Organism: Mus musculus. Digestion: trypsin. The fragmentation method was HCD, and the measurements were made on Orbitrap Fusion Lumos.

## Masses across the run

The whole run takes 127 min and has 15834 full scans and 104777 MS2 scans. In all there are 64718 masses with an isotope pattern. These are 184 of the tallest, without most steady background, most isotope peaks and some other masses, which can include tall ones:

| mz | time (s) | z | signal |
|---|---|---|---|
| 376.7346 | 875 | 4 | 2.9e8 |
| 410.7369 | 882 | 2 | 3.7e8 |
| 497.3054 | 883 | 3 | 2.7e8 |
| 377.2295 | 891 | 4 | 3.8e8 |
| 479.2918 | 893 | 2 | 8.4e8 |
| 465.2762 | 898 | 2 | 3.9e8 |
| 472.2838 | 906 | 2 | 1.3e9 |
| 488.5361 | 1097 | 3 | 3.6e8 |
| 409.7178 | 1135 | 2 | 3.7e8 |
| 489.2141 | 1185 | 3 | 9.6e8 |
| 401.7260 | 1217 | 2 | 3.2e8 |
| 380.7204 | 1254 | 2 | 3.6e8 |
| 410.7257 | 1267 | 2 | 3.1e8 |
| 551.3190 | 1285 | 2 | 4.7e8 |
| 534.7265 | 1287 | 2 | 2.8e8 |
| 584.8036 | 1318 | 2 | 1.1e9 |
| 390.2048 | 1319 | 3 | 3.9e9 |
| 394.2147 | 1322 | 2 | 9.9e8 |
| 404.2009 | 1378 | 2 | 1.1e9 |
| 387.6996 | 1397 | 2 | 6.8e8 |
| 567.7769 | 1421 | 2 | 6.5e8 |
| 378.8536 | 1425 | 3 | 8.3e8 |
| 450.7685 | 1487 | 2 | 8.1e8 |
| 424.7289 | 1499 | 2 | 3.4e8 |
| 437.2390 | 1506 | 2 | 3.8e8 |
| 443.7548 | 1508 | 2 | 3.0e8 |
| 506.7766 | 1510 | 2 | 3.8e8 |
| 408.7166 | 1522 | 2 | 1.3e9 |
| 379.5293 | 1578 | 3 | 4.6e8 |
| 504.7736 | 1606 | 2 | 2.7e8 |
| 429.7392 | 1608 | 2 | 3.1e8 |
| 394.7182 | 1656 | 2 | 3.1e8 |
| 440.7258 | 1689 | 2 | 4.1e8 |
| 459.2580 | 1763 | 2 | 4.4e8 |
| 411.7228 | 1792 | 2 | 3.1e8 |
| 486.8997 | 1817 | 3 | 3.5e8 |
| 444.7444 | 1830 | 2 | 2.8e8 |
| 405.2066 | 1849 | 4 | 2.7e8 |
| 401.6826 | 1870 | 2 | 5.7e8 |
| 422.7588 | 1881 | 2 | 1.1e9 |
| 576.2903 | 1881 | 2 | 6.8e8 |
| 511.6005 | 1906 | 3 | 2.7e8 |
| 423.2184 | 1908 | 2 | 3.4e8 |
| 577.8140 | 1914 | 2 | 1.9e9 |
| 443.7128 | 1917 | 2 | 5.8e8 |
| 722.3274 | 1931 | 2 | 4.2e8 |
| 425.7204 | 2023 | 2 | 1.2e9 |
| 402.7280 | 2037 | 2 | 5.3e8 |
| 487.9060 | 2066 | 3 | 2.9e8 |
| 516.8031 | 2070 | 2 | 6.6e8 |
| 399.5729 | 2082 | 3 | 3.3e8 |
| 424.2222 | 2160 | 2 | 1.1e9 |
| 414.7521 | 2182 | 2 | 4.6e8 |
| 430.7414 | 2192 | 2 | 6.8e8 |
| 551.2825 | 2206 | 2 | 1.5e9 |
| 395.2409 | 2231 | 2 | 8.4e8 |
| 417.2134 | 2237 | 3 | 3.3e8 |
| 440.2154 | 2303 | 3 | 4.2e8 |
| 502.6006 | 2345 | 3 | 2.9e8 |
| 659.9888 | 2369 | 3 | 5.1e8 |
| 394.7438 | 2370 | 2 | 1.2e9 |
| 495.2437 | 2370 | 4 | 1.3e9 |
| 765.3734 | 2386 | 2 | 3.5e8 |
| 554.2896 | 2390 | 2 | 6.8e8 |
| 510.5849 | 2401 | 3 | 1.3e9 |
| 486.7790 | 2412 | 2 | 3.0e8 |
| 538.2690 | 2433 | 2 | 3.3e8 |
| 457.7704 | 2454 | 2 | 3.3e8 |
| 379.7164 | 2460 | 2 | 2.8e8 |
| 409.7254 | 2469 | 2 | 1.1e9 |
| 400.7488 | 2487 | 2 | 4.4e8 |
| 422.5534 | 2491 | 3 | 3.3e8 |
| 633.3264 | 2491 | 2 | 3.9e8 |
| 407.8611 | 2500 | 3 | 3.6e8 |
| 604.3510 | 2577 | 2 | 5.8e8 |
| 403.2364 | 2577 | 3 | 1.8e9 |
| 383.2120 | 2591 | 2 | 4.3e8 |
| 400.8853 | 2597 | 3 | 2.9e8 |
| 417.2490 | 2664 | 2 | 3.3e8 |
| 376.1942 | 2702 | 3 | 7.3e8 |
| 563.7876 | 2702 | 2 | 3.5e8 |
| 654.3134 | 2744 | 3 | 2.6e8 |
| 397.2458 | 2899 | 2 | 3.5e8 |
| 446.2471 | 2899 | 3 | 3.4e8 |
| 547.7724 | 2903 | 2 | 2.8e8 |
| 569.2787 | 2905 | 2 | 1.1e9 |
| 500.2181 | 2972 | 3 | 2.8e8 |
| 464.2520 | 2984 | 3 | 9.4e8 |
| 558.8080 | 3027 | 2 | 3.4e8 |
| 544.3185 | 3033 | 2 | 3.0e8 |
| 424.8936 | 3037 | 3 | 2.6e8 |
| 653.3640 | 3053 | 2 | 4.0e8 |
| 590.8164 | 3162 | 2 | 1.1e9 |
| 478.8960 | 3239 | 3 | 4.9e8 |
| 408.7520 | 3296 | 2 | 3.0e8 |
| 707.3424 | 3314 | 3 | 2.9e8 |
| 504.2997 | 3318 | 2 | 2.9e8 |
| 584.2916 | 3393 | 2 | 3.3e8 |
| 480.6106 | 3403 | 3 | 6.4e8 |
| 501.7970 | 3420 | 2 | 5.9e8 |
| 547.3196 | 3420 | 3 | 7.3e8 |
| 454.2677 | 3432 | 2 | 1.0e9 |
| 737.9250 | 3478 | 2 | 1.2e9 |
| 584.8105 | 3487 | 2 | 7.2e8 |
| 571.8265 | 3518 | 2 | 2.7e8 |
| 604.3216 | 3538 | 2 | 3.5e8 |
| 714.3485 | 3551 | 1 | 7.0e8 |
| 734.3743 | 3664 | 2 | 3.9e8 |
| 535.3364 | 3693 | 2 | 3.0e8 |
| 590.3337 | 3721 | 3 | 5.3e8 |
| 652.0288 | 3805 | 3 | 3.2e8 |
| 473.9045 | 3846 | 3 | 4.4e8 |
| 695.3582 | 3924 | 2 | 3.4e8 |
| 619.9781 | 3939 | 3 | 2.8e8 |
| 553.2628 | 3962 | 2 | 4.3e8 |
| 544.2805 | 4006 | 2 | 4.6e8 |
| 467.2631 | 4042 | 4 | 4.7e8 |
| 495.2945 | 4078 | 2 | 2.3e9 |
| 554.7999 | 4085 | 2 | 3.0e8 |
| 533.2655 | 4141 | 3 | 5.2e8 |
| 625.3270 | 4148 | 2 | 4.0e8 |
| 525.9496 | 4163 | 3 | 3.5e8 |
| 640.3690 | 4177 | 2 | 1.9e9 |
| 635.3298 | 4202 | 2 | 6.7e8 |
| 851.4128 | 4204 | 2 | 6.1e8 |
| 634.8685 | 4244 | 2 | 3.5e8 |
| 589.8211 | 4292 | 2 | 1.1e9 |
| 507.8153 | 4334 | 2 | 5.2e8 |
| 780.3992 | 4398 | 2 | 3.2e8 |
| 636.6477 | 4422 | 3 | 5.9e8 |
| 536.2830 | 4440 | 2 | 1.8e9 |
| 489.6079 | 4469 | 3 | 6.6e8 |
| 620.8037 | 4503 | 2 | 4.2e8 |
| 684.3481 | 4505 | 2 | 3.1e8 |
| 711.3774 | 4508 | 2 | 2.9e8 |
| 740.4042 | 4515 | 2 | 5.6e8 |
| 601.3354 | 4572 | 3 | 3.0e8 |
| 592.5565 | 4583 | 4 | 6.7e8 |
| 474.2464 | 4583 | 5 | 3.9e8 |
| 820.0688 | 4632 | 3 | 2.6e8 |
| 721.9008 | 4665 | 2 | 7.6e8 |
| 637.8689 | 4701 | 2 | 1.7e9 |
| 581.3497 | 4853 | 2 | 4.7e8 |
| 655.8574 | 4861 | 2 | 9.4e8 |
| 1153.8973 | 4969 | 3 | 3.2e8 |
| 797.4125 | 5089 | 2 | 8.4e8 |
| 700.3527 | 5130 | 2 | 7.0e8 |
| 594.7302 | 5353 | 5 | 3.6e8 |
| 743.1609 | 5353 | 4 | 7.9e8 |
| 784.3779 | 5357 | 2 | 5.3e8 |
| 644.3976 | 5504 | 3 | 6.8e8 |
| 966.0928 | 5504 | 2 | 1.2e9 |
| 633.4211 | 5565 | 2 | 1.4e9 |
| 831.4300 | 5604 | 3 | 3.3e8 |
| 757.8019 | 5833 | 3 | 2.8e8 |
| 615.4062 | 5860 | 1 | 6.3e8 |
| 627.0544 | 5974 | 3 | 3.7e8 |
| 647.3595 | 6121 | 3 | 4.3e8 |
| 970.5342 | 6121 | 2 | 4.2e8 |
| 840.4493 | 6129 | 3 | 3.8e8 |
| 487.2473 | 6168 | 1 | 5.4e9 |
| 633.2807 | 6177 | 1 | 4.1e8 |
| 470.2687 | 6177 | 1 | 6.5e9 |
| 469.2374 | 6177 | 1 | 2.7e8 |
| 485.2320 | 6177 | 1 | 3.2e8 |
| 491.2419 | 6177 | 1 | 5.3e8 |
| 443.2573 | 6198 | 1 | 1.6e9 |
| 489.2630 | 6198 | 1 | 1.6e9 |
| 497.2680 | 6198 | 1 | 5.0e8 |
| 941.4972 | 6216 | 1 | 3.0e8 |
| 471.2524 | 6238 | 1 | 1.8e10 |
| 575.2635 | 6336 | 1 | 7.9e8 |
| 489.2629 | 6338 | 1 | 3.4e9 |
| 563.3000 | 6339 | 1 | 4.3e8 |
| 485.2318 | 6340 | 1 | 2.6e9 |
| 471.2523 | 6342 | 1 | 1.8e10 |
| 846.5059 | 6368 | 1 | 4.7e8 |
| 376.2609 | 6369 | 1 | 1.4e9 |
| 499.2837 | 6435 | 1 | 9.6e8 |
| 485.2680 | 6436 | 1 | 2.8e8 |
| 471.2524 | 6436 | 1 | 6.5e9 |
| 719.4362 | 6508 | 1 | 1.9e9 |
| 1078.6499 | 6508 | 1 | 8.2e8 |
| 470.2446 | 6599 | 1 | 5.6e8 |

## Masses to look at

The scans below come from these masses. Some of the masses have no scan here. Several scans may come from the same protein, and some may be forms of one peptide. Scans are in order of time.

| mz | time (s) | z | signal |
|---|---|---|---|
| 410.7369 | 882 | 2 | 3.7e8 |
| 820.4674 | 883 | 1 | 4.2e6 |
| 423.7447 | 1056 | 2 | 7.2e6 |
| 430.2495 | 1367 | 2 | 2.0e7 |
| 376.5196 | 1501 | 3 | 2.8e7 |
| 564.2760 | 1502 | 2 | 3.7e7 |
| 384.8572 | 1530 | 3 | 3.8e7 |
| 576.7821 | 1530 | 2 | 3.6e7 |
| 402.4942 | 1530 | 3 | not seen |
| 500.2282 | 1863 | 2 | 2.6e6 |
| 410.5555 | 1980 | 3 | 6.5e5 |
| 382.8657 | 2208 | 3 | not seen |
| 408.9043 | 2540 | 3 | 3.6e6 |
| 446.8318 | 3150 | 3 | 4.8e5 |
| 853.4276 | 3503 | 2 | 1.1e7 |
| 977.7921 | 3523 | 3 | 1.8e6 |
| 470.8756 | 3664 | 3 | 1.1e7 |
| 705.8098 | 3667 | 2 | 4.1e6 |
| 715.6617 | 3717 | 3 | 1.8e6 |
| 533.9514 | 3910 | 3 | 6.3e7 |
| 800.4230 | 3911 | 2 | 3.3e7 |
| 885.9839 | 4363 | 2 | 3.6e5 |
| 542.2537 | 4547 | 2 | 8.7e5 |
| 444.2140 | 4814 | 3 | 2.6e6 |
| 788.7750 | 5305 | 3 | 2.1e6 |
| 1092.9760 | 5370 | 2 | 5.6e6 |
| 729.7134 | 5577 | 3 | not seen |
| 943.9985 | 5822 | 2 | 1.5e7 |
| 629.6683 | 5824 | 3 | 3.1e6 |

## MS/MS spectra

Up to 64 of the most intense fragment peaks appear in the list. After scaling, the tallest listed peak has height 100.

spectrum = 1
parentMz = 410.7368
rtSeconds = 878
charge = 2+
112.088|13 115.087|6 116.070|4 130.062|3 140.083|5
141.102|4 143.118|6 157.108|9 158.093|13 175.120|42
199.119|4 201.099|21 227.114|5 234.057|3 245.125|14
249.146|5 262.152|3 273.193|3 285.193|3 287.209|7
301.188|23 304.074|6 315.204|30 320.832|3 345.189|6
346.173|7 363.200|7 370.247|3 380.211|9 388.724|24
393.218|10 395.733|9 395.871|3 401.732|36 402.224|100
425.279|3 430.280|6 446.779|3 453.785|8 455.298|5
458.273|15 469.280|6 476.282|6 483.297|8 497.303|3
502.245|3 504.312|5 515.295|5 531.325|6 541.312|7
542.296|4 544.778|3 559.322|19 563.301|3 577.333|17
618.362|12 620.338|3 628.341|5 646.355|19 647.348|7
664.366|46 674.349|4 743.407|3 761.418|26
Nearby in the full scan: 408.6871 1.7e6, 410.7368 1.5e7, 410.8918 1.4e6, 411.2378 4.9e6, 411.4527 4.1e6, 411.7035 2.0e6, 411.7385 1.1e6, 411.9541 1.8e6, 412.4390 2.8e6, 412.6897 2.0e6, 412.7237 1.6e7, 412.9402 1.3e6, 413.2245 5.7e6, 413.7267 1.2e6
Best candidate: RSTITSR, almost certain, 99%
Fragment matches:
m/z 112.088: imm. R-NH3
m/z 157.108: y1-H2O
m/z 158.093: y1-NH3
m/z 175.120: y1
m/z 227.114: b2-NH3
m/z 245.125: y2-NH3
m/z 262.152: y2
m/z 345.189: b3
m/z 346.173: y3-NH3
m/z 363.200: y3
m/z 401.732: parent-H2O 2+
m/z 402.224: parent-NH3 2+
m/z 430.280: a4
m/z 458.273: b4
m/z 476.282: y4
m/z 531.325: a5
m/z 541.312: b5-H2O
m/z 542.296: b5-NH3
m/z 559.322: b5
m/z 577.333: y5
m/z 618.362: a6
m/z 628.341: b6-H2O
m/z 646.355: b6
m/z 664.366: y6

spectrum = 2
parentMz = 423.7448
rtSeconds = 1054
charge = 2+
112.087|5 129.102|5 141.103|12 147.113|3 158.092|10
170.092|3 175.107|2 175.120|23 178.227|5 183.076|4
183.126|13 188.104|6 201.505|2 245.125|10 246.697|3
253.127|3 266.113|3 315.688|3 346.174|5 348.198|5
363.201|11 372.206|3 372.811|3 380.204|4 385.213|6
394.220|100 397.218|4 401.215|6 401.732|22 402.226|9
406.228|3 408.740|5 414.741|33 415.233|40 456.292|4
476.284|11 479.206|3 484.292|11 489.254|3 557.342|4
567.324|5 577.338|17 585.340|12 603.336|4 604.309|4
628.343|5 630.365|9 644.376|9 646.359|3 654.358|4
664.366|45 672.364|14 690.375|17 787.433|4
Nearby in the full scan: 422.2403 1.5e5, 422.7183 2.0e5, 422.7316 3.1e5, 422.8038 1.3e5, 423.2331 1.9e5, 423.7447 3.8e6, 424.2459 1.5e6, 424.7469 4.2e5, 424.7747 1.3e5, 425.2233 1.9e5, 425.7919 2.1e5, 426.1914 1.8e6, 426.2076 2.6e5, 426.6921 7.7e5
Against scan 1, the neutral mass is about 26.02 Da heavier. Shared peaks include that scan's y1, y3, y4, y5 and y6. Shifted by that mass: scan 1's b4 to 484.292, b5 to 585.340, b6 to 672.364.
Best candidate: (+26)-RSTITSR, highly likely, 85%
Fragment matches:
m/z 112.087: imm. R-NH3
m/z 158.092: y1-NH3
m/z 175.120: y1
m/z 183.126: b1
m/z 245.125: y2-NH3
m/z 253.127: b2-NH3
m/z 346.174: y3-NH3
m/z 363.201: y3
m/z 414.741: parent-H2O 2+
m/z 415.233: parent-NH3 2+
m/z 456.292: a4
m/z 476.284: y4
m/z 484.292: b4
m/z 557.342: a5
m/z 567.324: b5-H2O
m/z 577.338: y5
m/z 585.340: b5
m/z 644.376: a6
m/z 646.359: y6-H2O
m/z 654.358: b6-H2O
m/z 664.366: y6
m/z 672.364: b6

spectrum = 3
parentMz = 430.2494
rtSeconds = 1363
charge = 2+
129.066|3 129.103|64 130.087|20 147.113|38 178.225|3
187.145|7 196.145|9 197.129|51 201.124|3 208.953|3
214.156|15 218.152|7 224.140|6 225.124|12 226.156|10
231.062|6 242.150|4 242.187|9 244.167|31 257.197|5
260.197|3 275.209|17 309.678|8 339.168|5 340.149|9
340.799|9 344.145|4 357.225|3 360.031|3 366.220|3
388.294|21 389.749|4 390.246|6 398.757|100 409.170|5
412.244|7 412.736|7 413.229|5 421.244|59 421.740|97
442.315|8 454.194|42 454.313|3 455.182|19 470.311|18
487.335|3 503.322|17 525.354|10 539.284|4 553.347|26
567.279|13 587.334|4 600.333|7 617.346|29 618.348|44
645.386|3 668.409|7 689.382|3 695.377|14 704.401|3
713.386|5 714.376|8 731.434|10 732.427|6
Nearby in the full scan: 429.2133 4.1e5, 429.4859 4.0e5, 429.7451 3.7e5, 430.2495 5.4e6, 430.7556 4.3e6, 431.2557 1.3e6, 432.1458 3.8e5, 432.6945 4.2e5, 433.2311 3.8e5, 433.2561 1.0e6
Best candidate: QIDDLKK, almost certain, 99%
Fragment matches:
m/z 129.103: y1-H2O
m/z 130.087: y1-NH3
m/z 147.113: y1
m/z 214.156: a2
m/z 224.140: b2-H2O
m/z 225.124: b2-NH3
m/z 231.062: internal DD
m/z 242.150: b2
m/z 242.187: internal LK
m/z 257.197: y2-H2O
m/z 275.209: y2
m/z 309.678: y5 2+
m/z 339.168: b3-H2O
m/z 340.149: b3-NH3
m/z 344.145: internal IDD
m/z 366.220: y6 2+
m/z 388.294: y3
m/z 421.244: parent-H2O 2+
m/z 421.740: parent-NH3 2+
m/z 454.194: b4-H2O
m/z 455.182: b4-NH3
m/z 503.322: y4
m/z 567.279: b5-H2O
m/z 600.333: y5-H2O
m/z 618.348: y5
m/z 695.377: b6-H2O
m/z 713.386: b6
m/z 731.434: y6

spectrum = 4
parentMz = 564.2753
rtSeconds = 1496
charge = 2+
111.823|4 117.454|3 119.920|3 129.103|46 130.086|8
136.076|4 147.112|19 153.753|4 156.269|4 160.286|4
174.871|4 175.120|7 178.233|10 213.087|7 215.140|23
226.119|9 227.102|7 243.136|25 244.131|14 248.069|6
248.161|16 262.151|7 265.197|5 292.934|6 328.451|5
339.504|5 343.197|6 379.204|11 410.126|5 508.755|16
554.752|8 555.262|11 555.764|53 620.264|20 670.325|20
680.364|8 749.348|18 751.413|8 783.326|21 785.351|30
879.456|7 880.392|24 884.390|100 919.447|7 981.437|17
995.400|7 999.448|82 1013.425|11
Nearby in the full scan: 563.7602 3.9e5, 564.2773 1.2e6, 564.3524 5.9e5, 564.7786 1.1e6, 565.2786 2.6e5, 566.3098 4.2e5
Best candidate: KDVDGAYMTK, almost certain, 99%
Fragment matches:
m/z 129.103: y1-H2O
m/z 130.086: y1-NH3
m/z 136.076: imm. Y
m/z 147.112: y1
m/z 226.119: b2-H2O
m/z 227.102: b2-NH3
m/z 244.131: b2
m/z 248.161: y2
m/z 343.197: b3
m/z 379.204: y3
m/z 555.764: parent-NH3 2+
m/z 670.325: y6
m/z 749.348: b7
m/z 785.351: y7
m/z 880.392: b8
m/z 981.437: b9
m/z 999.448: y9

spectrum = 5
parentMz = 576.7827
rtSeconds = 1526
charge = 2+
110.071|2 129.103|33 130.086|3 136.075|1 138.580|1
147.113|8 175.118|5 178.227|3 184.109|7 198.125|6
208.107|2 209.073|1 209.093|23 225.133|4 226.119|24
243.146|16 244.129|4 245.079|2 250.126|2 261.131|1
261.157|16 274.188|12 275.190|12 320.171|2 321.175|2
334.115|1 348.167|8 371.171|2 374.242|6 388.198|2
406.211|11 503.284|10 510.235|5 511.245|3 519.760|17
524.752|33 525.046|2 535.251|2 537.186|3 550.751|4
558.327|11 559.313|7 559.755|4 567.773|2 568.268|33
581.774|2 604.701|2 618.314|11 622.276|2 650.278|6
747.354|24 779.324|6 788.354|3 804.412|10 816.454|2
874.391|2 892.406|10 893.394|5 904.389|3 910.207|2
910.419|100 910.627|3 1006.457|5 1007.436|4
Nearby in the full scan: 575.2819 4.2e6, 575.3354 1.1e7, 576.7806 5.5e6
Best candidate: NKYEDEINK, almost certain, 99%
Fragment matches:
m/z 129.103: y1-H2O
m/z 130.086: y1-NH3
m/z 136.075: imm. Y
m/z 147.113: y1
m/z 225.133: b2-H2O
m/z 226.119: b2-NH3
m/z 243.146: b2
m/z 244.129: y2-NH3
m/z 245.079: internal ED
m/z 261.157: y2
m/z 374.242: y3
m/z 388.198: b3-H2O
m/z 406.211: b3
m/z 503.284: y4
m/z 511.245: y8-NH3 2+
m/z 519.760: y8 2+
m/z 535.251: b4
m/z 537.186: internal YEDE
m/z 567.773: parent-H2O 2+
m/z 568.268: parent-NH3 2+
m/z 618.314: y5
m/z 650.278: b5
m/z 747.354: y6
m/z 779.324: b6
m/z 874.391: b7-H2O
m/z 892.406: b7
m/z 893.394: y7-NH3
m/z 910.419: y7
m/z 1006.457: b8

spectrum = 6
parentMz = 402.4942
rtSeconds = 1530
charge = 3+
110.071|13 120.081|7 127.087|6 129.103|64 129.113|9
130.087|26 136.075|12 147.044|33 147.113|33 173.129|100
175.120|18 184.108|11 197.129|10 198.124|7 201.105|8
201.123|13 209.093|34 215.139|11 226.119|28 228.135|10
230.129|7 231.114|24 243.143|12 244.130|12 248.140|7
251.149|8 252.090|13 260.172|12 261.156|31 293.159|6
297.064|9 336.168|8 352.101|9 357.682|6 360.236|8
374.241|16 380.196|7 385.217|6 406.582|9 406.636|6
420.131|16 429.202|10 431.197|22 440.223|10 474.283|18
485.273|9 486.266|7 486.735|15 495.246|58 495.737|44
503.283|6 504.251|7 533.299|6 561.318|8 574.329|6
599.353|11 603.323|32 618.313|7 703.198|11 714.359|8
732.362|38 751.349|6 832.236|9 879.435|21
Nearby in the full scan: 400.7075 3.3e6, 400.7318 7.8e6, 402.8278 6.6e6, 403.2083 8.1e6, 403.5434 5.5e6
Against scan 5, the neutral mass is about 52.91 Da heavier. Recurring here: scan 5's b2, y1, y2, y3, y4 and y5. Moved by the same mass: that scan's b5 to 703.198, b6 to 832.236.
Best candidate: NKYEDEINK + an iron(III) ion in place of three protons (+52.911 Da) (site open), highly likely, 90%
Fragment matches:
m/z 129.103: y1-H2O
m/z 130.087: y1-NH3
m/z 136.075: imm. Y
m/z 147.113: y1
m/z 226.119: b2-NH3
m/z 243.143: b2
m/z 244.130: y2-NH3
m/z 261.156: y2
m/z 352.101: b5 2+
m/z 374.241: y3
m/z 485.273: y4-H2O
m/z 503.283: y4
m/z 618.313: y5
m/z 703.198: b5
m/z 832.236: b6

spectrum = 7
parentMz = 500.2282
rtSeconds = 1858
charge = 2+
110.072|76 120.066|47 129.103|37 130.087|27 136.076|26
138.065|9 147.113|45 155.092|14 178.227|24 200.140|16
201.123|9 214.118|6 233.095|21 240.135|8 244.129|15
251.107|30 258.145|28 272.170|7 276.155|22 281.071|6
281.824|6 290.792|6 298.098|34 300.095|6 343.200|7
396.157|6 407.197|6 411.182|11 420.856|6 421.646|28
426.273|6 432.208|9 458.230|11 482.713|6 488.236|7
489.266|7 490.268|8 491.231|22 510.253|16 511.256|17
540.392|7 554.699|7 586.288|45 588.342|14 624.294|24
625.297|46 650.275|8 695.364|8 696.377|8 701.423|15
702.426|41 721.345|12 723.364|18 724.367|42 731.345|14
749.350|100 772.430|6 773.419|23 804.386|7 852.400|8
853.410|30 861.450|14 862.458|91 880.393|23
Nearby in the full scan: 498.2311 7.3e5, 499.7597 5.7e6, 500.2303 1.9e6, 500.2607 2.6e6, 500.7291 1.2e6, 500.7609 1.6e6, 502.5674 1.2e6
Compared with scan 4, the neutral mass is about 128.09 Da lighter. The peaks in common include scan 4's b2, b3, b7 and b8. Moved by the same mass: scan 4's y2 to 120.066 (y1 here), y3 to 251.107 (y2 here).
Best candidate: KDVDGAYMT, almost certain, 99%
Fragment matches:
m/z 120.066: y1
m/z 136.076: imm. Y
m/z 233.095: y2-H2O
m/z 244.129: b2
m/z 251.107: y2
m/z 343.200: b3
m/z 396.157: y3-H2O
m/z 458.230: b4
m/z 491.231: parent-H2O 2+
m/z 586.288: b6
m/z 731.345: b7-H2O
m/z 749.350: b7
m/z 852.400: a8
m/z 880.393: b8

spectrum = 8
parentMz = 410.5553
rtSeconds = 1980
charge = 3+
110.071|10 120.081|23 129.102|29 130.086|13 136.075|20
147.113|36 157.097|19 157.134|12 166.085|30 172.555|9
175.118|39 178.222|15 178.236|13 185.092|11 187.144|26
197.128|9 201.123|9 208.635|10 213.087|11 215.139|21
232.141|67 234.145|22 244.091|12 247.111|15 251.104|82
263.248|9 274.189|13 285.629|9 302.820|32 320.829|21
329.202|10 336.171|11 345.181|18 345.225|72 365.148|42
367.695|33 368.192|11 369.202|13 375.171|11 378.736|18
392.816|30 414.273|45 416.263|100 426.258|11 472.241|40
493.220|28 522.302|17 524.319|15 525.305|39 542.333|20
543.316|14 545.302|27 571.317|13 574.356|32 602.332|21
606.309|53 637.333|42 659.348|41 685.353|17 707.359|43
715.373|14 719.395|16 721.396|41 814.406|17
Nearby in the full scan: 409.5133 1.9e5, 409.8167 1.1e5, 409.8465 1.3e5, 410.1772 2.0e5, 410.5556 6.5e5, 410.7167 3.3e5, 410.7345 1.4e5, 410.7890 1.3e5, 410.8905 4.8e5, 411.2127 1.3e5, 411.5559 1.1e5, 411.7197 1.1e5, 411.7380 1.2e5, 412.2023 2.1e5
Best candidate: KVDEVGGEALGR, almost certain, 99%
Fragment matches:
m/z 175.118: y1
m/z 208.635: y4 2+
m/z 232.141: y2
m/z 244.091: internal GGE
m/z 345.225: y3
m/z 416.263: y4
m/z 472.241: b4
m/z 543.316: a5
m/z 545.302: y5
m/z 571.317: b5
m/z 602.332: y6
m/z 659.348: y7
m/z 685.353: b7
m/z 814.406: b8

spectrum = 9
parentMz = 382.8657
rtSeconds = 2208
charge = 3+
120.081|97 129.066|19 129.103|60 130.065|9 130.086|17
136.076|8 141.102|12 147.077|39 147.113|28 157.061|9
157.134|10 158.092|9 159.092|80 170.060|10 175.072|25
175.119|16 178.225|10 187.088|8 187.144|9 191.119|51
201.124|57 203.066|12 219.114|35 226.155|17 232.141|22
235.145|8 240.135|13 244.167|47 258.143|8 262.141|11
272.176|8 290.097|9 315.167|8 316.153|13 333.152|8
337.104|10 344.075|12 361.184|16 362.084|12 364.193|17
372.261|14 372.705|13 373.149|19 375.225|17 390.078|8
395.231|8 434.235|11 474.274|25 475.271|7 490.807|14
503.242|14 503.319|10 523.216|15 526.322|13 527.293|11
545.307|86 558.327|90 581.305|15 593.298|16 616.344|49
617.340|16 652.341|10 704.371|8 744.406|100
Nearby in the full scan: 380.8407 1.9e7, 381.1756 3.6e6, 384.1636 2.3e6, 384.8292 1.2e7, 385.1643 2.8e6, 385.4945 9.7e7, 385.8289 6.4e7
Best candidate: SSDLWGEKPK, almost certain, 99%
Fragment matches:
m/z 129.103: y1-H2O
m/z 130.086: y1-NH3
m/z 147.077: a2
m/z 147.113: y1
m/z 157.061: b2-H2O
m/z 159.092: imm. W
m/z 175.072: b2
m/z 226.155: y2-H2O
m/z 244.167: y2
m/z 290.097: b3
m/z 315.167: internal GEK
m/z 316.153: internal SDL
m/z 364.193: y6-NH3 2+
m/z 372.261: y3
m/z 372.705: y6 2+
m/z 373.149: internal WGE
m/z 558.327: y5
m/z 744.406: y6

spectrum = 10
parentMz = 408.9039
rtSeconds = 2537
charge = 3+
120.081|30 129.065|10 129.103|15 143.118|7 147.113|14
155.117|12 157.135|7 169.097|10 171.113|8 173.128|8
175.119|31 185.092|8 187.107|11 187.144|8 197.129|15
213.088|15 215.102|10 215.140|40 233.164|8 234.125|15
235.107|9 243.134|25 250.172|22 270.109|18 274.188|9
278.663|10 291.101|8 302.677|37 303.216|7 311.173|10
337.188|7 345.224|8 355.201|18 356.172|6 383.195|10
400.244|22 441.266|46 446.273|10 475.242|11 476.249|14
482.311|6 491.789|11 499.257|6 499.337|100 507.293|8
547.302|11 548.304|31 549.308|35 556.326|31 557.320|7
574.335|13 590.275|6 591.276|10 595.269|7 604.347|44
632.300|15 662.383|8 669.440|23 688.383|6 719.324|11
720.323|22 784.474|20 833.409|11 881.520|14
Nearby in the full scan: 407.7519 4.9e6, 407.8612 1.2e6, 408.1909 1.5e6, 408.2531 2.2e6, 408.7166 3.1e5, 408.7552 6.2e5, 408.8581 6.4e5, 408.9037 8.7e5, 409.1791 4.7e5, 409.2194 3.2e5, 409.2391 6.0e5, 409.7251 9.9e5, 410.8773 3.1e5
Best candidate: IETPDGIPVKR, almost certain, 99%
Fragment matches:
m/z 175.119: y1
m/z 215.140: a2
m/z 243.134: b2
m/z 250.172: y4 2+
m/z 270.109: internal PDG
m/z 303.216: y2
m/z 383.195: internal PDGI
m/z 441.266: y8 2+
m/z 482.311: y4-NH3
m/z 491.789: y9 2+
m/z 499.337: y4
m/z 547.302: y10-H2O 2+
m/z 595.269: b6-H2O
m/z 669.440: y6
m/z 784.474: y7
m/z 881.520: y8

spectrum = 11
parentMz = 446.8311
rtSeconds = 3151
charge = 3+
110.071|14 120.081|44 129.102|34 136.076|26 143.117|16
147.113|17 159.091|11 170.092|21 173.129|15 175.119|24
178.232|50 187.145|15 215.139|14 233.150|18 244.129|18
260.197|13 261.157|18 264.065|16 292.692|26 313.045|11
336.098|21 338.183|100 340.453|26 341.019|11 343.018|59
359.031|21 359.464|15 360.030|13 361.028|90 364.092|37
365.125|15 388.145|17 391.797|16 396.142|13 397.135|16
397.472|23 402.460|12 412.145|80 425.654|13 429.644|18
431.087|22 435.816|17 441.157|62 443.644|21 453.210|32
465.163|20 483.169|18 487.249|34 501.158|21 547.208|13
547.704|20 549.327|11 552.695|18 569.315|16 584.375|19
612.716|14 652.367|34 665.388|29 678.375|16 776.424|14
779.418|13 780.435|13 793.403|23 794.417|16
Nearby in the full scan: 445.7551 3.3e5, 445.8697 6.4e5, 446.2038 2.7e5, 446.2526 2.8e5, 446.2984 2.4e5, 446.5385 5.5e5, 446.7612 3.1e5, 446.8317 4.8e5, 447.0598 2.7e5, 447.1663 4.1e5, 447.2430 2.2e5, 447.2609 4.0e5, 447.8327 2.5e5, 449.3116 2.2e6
Best candidate: NMQDMVEDYR and a calcium ion in place of two protons (+37.947 Da), position not fixed by the fragments, highly likely, 90%
Fragment matches:
m/z 136.076: imm. Y
m/z 175.119: y1
m/z 338.183: y2
m/z 425.654: y6 2+
m/z 441.157: parent-NH3 3+
m/z 453.210: y3
m/z 483.169: y7 2+
m/z 547.208: y8 2+
m/z 612.716: y9 2+

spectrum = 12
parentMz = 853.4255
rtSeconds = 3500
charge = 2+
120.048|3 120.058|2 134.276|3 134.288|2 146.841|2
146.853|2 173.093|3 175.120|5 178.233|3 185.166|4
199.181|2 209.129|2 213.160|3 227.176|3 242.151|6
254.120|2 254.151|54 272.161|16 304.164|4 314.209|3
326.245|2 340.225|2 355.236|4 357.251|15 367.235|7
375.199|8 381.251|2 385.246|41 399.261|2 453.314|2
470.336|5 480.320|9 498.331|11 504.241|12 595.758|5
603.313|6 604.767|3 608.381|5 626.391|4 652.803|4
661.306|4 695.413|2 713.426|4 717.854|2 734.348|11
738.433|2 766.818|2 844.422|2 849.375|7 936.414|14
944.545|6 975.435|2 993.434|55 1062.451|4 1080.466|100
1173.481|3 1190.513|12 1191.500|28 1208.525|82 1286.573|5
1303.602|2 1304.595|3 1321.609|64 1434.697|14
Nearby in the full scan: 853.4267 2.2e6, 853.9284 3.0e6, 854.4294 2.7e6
Best candidate: ATVILQSGSDMVEAER, almost certain, 99%
Fragment matches:
m/z 173.093: b2
m/z 175.120: y1
m/z 185.166: internal VI-CO
m/z 199.181: internal IL-CO
m/z 213.160: internal VI
m/z 227.176: internal IL
m/z 242.151: internal LQ
m/z 254.151: b3-H2O
m/z 272.161: b3
m/z 304.164: y2
m/z 314.209: internal TVI
m/z 326.245: internal VIL
m/z 355.236: internal ILQ
m/z 357.251: a4
m/z 367.235: b4-H2O
m/z 375.199: y3
m/z 385.246: b4
m/z 470.336: a5
m/z 480.320: b5-H2O
m/z 498.331: b5
m/z 504.241: y4
m/z 595.758: y11-H2O 2+
m/z 603.313: y5
m/z 604.767: y11 2+
m/z 608.381: b6-H2O
m/z 626.391: b6
m/z 652.803: y12-NH3 2+
m/z 661.306: y12 2+
m/z 695.413: b7-H2O
m/z 713.426: b7
m/z 717.854: y13 2+
m/z 734.348: y6
m/z 844.422: parent-H2O 2+
m/z 849.375: y7
m/z 936.414: y8
m/z 975.435: y9-H2O
m/z 993.434: y9
m/z 1062.451: y10-H2O
m/z 1080.466: y10
m/z 1190.513: y11-H2O
m/z 1191.500: y11-NH3
m/z 1208.525: y11
m/z 1303.602: y12-H2O
m/z 1304.595: y12-NH3
m/z 1321.609: y12
m/z 1434.697: y13

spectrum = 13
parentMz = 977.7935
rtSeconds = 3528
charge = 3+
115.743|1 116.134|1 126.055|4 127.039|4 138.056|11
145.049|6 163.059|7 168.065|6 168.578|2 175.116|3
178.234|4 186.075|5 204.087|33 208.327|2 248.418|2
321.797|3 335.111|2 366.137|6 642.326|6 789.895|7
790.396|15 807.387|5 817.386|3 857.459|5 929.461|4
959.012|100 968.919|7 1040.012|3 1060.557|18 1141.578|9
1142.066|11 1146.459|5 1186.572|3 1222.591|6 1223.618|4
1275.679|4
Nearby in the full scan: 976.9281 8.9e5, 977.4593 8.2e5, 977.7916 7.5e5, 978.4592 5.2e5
Best candidate: none found

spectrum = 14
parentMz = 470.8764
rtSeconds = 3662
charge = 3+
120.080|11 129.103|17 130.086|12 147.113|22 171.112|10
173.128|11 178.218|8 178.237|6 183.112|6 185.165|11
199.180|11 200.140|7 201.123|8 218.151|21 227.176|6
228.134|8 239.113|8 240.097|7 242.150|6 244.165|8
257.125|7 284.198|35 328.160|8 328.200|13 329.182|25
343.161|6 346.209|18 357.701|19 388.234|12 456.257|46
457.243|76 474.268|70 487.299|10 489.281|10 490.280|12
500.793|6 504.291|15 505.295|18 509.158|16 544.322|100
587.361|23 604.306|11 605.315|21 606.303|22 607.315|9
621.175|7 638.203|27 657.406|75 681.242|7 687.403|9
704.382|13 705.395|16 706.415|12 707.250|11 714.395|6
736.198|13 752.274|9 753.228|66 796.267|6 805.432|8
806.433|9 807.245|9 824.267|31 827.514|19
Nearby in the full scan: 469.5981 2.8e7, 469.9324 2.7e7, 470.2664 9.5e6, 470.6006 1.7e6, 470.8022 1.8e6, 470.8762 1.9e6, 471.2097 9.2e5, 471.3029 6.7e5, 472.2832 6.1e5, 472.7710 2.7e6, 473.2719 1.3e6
Best candidate: LNDLEDALQQAK, carrying an iron(III) ion in place of three protons (+52.911 Da) at an undetermined site, highly likely, 90%
Fragment matches:
m/z 129.103: y1-H2O
m/z 130.086: y1-NH3
m/z 147.113: y1
m/z 200.140: a2
m/z 201.123: y2-NH3
m/z 218.151: y2
m/z 228.134: b2
m/z 328.160: internal QQA
m/z 328.200: y3-H2O
m/z 329.182: y3-NH3
m/z 346.209: y3
m/z 456.257: y4-H2O
m/z 457.243: y4-NH3
m/z 474.268: y4
m/z 509.158: b4
m/z 621.175: b5-NH3
m/z 638.203: b5
m/z 736.198: b6-NH3
m/z 753.228: b6
m/z 796.267: a7
m/z 807.245: b7-NH3
m/z 824.267: b7

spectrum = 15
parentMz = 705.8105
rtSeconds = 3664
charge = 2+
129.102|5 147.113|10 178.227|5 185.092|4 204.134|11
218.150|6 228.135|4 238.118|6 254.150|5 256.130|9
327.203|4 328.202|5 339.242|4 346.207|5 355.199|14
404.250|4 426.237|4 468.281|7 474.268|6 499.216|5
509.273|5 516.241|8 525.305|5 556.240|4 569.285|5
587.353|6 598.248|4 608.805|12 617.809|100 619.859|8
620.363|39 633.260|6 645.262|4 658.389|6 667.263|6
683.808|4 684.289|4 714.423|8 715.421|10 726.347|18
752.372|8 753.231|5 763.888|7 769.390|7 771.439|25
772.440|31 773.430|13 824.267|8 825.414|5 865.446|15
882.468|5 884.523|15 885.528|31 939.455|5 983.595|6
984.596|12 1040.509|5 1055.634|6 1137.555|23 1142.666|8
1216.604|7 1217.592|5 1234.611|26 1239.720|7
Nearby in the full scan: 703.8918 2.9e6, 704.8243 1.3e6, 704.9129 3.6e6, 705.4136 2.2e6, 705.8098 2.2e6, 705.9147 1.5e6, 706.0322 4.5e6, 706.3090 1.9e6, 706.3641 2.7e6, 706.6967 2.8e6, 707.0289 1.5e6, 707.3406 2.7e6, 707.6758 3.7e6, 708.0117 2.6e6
Best candidate: LNDLEDALQQAK, carrying an iron(III) ion in place of three protons (+52.911 Da) at an undetermined site, about even, 40%
Fragment matches:
m/z 129.102: y1-H2O
m/z 147.113: y1
m/z 218.150: y2
m/z 228.135: b2
m/z 346.207: y3
m/z 474.268: y4
m/z 587.353: y5
m/z 658.389: y6
m/z 753.231: b6
m/z 824.267: b7

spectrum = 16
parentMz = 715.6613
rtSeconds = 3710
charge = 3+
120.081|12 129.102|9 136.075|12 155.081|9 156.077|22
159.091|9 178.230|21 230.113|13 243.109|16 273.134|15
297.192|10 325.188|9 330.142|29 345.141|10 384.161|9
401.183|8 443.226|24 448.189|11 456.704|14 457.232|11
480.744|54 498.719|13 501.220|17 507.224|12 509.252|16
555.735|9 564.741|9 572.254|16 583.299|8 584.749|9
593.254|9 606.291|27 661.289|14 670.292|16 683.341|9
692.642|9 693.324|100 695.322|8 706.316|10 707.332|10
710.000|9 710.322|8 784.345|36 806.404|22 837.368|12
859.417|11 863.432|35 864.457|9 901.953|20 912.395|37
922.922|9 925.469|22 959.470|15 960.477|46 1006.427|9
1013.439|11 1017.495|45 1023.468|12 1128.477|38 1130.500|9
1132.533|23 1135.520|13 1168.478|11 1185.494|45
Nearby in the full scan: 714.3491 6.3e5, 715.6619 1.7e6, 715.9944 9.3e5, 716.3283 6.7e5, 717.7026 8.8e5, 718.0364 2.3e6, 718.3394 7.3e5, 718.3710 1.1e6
Best candidate: NWRDPDQTDGPGLSYLSSH, almost certain, 99%
Fragment matches:
m/z 136.075: imm. Y
m/z 155.081: internal GP
m/z 156.077: y1
m/z 159.091: imm. W
m/z 230.113: internal QT
m/z 243.109: y2
m/z 273.134: a2
m/z 325.188: internal GPGL
m/z 330.142: y3
m/z 345.141: internal DQT
m/z 384.161: b6-NH3 2+
m/z 443.226: y4
m/z 448.189: b7-NH3 2+
m/z 456.704: b7 2+
m/z 457.232: b3
m/z 480.744: y9 2+
m/z 498.719: b8-NH3 2+
m/z 507.224: b8 2+
m/z 509.252: y10 2+
m/z 555.735: b9-H2O 2+
m/z 564.741: b9 2+
m/z 572.254: b4
m/z 593.254: b10 2+
m/z 606.291: y5
m/z 661.289: b12-H2O 2+
m/z 670.292: b12 2+
m/z 693.324: y6
m/z 784.345: b6
m/z 806.404: y7
m/z 863.432: y8
m/z 912.395: b7
m/z 922.922: y17 2+
m/z 960.477: y9
m/z 1013.439: b8
m/z 1017.495: y10
m/z 1128.477: b9
m/z 1132.533: y11
m/z 1168.478: b10-NH3
m/z 1185.494: b10

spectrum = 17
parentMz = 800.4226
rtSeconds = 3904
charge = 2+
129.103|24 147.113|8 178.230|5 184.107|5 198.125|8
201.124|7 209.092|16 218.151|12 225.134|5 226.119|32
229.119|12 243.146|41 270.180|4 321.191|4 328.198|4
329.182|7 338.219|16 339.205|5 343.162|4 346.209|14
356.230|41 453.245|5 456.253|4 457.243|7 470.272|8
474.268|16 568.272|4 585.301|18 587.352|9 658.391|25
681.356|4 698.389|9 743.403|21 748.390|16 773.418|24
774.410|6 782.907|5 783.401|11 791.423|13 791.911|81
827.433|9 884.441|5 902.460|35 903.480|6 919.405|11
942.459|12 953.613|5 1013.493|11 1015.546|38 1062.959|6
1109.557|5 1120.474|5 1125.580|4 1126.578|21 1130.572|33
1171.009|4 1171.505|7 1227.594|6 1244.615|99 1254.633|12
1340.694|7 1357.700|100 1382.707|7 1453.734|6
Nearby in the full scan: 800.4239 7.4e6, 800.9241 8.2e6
Against scan 14, this peptide measures about 189.22 Da heavier. Recurring here: that scan's y1, y2, y3 and y4. Moved by the same mass: that scan's b4 to 698.389 (b6 here), b5 to 827.433 (b7 here), b6 to 942.459 (b8 here), b7 to 1013.493 (b9 here).
Best candidate: NKLNDLEDALQQAK, almost certain, 99%
Fragment matches:
m/z 129.103: y1-H2O
m/z 147.113: y1
m/z 201.124: y2-NH3
m/z 218.151: y2
m/z 225.134: b2-H2O
m/z 226.119: b2-NH3
m/z 229.119: internal DL
m/z 243.146: b2
m/z 328.198: y3-H2O
m/z 329.182: y3-NH3
m/z 338.219: b3-H2O
m/z 339.205: b3-NH3
m/z 343.162: internal LND
m/z 346.209: y3
m/z 356.230: b3
m/z 453.245: b4-NH3
m/z 457.243: y4-NH3
m/z 470.272: b4
m/z 474.268: y4
m/z 568.272: b5-NH3
m/z 585.301: b5
m/z 587.352: y5
m/z 658.391: y6
m/z 681.356: b6-NH3
m/z 698.389: b6
m/z 743.403: y13 2+
m/z 773.418: y7
m/z 791.423: parent-H2O 2+
m/z 791.911: parent-NH3 2+
m/z 827.433: b7
m/z 902.460: y8
m/z 942.459: b8
m/z 1013.493: b9
m/z 1015.546: y9
m/z 1109.557: b10-NH3
m/z 1126.578: b10
m/z 1130.572: y10
m/z 1227.594: y11-NH3
m/z 1244.615: y11
m/z 1254.633: b11
m/z 1357.700: y12
m/z 1382.707: b12
m/z 1453.734: b13

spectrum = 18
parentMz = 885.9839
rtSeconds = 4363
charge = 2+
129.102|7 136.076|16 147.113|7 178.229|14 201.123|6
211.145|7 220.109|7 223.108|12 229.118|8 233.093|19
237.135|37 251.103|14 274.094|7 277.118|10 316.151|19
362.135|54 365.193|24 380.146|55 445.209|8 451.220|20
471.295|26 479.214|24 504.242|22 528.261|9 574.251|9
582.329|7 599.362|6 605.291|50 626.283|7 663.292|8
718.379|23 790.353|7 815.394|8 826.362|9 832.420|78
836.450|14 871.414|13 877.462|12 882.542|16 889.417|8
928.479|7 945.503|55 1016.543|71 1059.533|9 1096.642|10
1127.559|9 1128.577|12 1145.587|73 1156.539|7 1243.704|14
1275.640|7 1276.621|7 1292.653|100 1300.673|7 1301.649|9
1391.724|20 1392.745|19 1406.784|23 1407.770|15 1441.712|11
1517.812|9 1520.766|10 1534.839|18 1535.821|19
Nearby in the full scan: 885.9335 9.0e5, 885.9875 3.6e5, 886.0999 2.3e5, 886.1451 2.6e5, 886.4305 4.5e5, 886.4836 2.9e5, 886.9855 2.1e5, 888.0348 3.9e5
Best candidate: VHQYFN(deam)VGLIQPGAVK, almost certain, 99%
Fragment matches:
m/z 129.102: y1-H2O
m/z 136.076: imm. Y
m/z 147.113: y1
m/z 237.135: b2
m/z 365.193: b3
m/z 471.295: y5
m/z 528.261: b4
m/z 582.329: y6-NH3
m/z 599.362: y6
m/z 790.353: b6
m/z 836.450: y15 2+
m/z 871.414: b7-H2O
m/z 877.462: parent-NH3 2+
m/z 882.542: y9
m/z 889.417: b7
m/z 1059.533: b9
m/z 1096.642: y11
m/z 1243.704: y12
m/z 1300.673: b11
m/z 1406.784: y13
m/z 1517.812: y14-NH3
m/z 1534.839: y14

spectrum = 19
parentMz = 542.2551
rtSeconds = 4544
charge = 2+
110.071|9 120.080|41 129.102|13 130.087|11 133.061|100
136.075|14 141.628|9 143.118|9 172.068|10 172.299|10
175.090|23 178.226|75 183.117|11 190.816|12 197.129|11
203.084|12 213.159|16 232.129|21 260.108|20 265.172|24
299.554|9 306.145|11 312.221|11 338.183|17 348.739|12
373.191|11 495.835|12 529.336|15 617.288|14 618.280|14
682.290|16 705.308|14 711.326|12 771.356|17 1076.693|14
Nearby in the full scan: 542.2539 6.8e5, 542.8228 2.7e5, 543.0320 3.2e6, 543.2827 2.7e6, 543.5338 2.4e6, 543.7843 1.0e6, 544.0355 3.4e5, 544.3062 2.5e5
Best candidate: AMGIMNSFVN, almost certain, 99%
Fragment matches:
m/z 120.080: imm. F
m/z 133.061: y1
m/z 175.090: a2
m/z 203.084: b2
m/z 232.129: y2
m/z 260.108: b3
m/z 373.191: b4
m/z 618.280: b6
m/z 705.308: b7
m/z 711.326: y6

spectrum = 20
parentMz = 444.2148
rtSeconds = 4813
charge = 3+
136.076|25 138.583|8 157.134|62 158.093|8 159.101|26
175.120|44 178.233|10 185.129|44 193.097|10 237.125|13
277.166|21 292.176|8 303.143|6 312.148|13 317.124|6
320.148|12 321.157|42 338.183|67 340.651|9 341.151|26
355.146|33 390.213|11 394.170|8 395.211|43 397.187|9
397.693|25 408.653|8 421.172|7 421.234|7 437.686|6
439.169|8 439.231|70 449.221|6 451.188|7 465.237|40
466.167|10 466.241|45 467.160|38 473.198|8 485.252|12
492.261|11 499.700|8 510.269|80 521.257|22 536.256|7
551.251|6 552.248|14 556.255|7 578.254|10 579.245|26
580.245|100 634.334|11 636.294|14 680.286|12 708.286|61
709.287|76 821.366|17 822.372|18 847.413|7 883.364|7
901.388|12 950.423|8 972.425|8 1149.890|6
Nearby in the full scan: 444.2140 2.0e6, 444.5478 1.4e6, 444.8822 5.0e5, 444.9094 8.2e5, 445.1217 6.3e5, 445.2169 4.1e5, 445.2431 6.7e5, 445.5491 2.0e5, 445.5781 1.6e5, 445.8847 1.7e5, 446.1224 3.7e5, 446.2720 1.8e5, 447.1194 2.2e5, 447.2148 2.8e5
Best candidate: LALDLEIATYR + an iron(III) ion in place of three protons (+52.911 Da) (site open), more likely than not, 70%; alternatively LALDIEIATYR, carrying an iron(III) ion in place of three protons (+52.911 Da) at an undetermined site, less likely, 15%
Fragment matches for the first candidate:
m/z 136.076: imm. Y
m/z 157.134: a2
m/z 158.093: y1-NH3
m/z 175.120: y1
m/z 185.129: b2
m/z 321.157: y2-NH3
m/z 338.183: y2
m/z 439.231: y3
m/z 492.261: y4-H2O
m/z 510.269: y4
m/z 680.286: a6
m/z 708.286: b6
m/z 821.366: b7

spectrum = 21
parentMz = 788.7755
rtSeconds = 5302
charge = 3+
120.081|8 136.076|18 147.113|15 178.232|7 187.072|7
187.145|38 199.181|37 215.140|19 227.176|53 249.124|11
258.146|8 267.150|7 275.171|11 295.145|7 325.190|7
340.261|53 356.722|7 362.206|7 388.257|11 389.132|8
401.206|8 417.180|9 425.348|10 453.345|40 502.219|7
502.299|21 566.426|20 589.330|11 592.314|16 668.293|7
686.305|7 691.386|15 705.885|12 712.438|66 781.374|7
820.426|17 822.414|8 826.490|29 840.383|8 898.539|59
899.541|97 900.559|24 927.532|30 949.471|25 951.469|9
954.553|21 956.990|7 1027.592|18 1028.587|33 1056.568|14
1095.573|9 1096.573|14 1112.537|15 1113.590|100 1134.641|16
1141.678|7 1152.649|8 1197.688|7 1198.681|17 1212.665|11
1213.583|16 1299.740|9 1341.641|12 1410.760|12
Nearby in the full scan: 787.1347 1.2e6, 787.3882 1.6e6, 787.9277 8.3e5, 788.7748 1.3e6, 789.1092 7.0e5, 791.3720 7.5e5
Best candidate: LIILLTDGDPTVGETNPLNIQK, almost certain, 99%
Fragment matches:
m/z 147.113: y1
m/z 187.072: internal GE
m/z 187.145: internal LT-CO
m/z 199.181: a2
m/z 215.140: internal LT
m/z 227.176: b2
m/z 258.146: y2-NH3
m/z 275.171: y2
m/z 325.190: internal NPL
m/z 340.261: b3
m/z 356.722: y6 2+
m/z 388.257: y3
m/z 389.132: internal TDGD
m/z 425.348: a4
m/z 453.345: b4
m/z 502.299: y4
m/z 566.426: b5
m/z 705.885: y13 2+
m/z 712.438: y6
m/z 826.490: y7
m/z 927.532: y8
m/z 954.553: b9
m/z 1056.568: y9
m/z 1095.573: y10-H2O
m/z 1096.573: y10-NH3
m/z 1113.590: y10
m/z 1134.641: b11-H2O
m/z 1152.649: b11
m/z 1212.665: y11
m/z 1410.760: y13

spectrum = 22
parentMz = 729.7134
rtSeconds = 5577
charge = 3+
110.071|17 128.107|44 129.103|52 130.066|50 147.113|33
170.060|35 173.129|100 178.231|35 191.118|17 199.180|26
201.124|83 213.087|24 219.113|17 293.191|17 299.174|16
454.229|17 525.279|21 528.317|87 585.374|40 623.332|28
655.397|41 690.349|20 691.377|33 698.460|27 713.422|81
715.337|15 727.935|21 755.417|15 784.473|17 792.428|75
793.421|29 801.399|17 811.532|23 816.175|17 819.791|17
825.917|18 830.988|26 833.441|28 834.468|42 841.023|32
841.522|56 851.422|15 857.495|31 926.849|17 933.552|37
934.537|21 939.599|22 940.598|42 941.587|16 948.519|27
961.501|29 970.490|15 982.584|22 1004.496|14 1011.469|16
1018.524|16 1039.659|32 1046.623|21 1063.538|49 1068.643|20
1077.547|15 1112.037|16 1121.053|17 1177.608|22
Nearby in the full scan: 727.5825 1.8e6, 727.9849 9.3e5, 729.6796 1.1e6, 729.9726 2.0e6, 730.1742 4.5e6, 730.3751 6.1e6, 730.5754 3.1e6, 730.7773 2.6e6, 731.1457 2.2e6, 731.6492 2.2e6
Best candidate: AFITNFSMVIDGVTYPGNIK, highly likely, 90%
Fragment matches:
m/z 129.103: y1-H2O
m/z 147.113: y1
m/z 191.118: a2
m/z 219.113: b2
m/z 528.317: y5
m/z 691.377: y6
m/z 792.428: y7
m/z 948.519: y9
m/z 1063.538: y10

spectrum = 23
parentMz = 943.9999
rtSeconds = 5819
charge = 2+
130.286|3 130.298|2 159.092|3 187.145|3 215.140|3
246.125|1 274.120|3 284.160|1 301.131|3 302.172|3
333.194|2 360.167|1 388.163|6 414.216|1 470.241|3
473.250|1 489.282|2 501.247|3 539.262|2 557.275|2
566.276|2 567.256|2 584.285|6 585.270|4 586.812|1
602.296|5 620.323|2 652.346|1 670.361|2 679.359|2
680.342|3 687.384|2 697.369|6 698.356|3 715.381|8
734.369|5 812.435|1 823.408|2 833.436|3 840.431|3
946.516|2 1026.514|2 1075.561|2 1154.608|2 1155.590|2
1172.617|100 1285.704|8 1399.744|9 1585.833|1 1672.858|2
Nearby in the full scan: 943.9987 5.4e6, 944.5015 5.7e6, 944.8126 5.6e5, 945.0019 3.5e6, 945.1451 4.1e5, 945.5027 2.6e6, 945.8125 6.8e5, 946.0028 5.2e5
Best candidate: TLSWNIPELVNMGVWK, almost certain, 99%
Fragment matches:
m/z 159.092: imm. W
m/z 187.145: a2
m/z 215.140: b2
m/z 246.125: internal SW-CO
m/z 274.120: internal SW
m/z 284.160: b3-H2O
m/z 301.131: internal WN
m/z 302.172: b3
m/z 333.194: y2
m/z 388.163: internal SWN
m/z 414.216: internal WNI
m/z 470.241: b4-H2O
m/z 489.282: y4
m/z 501.247: internal LSWN
m/z 584.285: b5-H2O
m/z 585.270: b5-NH3
m/z 586.812: y10 2+
m/z 602.296: b5
m/z 620.323: y5
m/z 687.384: a6
m/z 697.369: b6-H2O
m/z 698.356: b6-NH3
m/z 715.381: b6
m/z 734.369: y6
m/z 812.435: b7
m/z 833.436: y7
m/z 946.516: y8
m/z 1075.561: y9
m/z 1154.608: y10-H2O
m/z 1155.590: y10-NH3
m/z 1172.617: y10
m/z 1285.704: y11
m/z 1399.744: y12
m/z 1585.833: y13
m/z 1672.858: y14

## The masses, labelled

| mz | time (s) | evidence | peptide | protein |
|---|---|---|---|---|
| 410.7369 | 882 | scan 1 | RSTITSR | H2bc7 (or a close relative) |
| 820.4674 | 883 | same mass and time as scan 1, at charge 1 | RSTITSR | H2bc7 (or a close relative) |
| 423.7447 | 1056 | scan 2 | (+26)-RSTITSR | H2bc7 (or a close relative) |
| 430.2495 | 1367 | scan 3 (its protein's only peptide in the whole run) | QIDDLKK | Atxn2 (rests on one peptide) |
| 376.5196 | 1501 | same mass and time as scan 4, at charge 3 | KDVDGAYMTK | KRT1 of Homo sapiens (or a close relative), a contaminant |
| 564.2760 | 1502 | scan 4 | KDVDGAYMTK | KRT1 of Homo sapiens (or a close relative), a contaminant |
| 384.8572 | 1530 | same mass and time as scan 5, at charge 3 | NKYEDEINK | KRT1 of Homo sapiens (or a close relative), a contaminant |
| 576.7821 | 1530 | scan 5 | NKYEDEINK | KRT1 of Homo sapiens (or a close relative), a contaminant |
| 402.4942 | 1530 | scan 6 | NKYEDEINK, carrying an iron(III) ion in place of three protons (+52.911 Da) at an undetermined site | KRT1 of Homo sapiens (or a close relative), a contaminant |
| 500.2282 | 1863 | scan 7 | KDVDGAYMT | KRT1 of Homo sapiens (or a close relative), a contaminant |
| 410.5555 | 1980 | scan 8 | KVDEVGGEALGR | - |
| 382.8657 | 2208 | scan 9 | SSDLWGEKPK | - |
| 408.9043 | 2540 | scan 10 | IETPDGIPVKR | - |
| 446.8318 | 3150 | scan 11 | NMQDMVEDYR + a calcium ion in place of two protons (+37.947 Da) (site open) | KRT1 of Homo sapiens (or a close relative), a contaminant |
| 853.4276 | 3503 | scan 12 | ATVILQSGSDMVEAER | - |
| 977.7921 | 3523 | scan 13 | unknown | - |
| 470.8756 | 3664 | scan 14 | LNDLEDALQQAK and an iron(III) ion in place of three protons (+52.911 Da), position not fixed by the fragments | KRT1 of Homo sapiens (or a close relative), a contaminant |
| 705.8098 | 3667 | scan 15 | LNDLEDALQQAK and an iron(III) ion in place of three protons (+52.911 Da), position not fixed by the fragments (only a guess) | KRT1 of Homo sapiens (or a close relative), a contaminant, if the peptide is right |
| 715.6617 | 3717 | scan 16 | NWRDPDQTDGPGLSYLSSH | - |
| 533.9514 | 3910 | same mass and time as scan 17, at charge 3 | NKLNDLEDALQQAK | KRT1 of Homo sapiens (or a close relative), a contaminant |
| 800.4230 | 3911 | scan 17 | NKLNDLEDALQQAK | KRT1 of Homo sapiens (or a close relative), a contaminant |
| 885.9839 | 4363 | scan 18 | VHQYFN(deam)VGLIQPGAVK | - |
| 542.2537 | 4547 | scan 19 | AMGIMNSFVN | H2bc7 (or a close relative) |
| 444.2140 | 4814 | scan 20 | LALDLEIATYR with an iron(III) ion in place of three protons (+52.911 Da) (unlocalised) (I or L uncertain) | KRT1 of Homo sapiens (or a close relative), a contaminant |
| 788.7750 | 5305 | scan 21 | LIILLTDGDPTVGETNPLNIQK | - |
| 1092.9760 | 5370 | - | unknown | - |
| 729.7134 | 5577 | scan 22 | AFITNFSMVIDGVTYPGNIK | - |
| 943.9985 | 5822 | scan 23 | TLSWNIPELVNMGVWK | - |
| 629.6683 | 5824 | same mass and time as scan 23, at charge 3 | TLSWNIPELVNMGVWK | - |

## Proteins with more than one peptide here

- Scans 1, 2 and 19: 2 peptides of Histone H2B type 1-F/J/L (H2bc7, P10853). These scans cover residues 59-68 and 87-93 of its 126 residues. Each could also come from a close relative.
- Scans 4, 5, 6, 7, 11, 14, 17 and 20: 7 peptides of Keratin, type II cytoskeletal 1 (KRT1, P04264, Homo sapiens), a common contaminant. These scans cover residues 258-276, 289-298, 442-455 and 473-483 of its 644 residues. 2 of the peptides could also come from a close relative. Scan 15 may belong here too.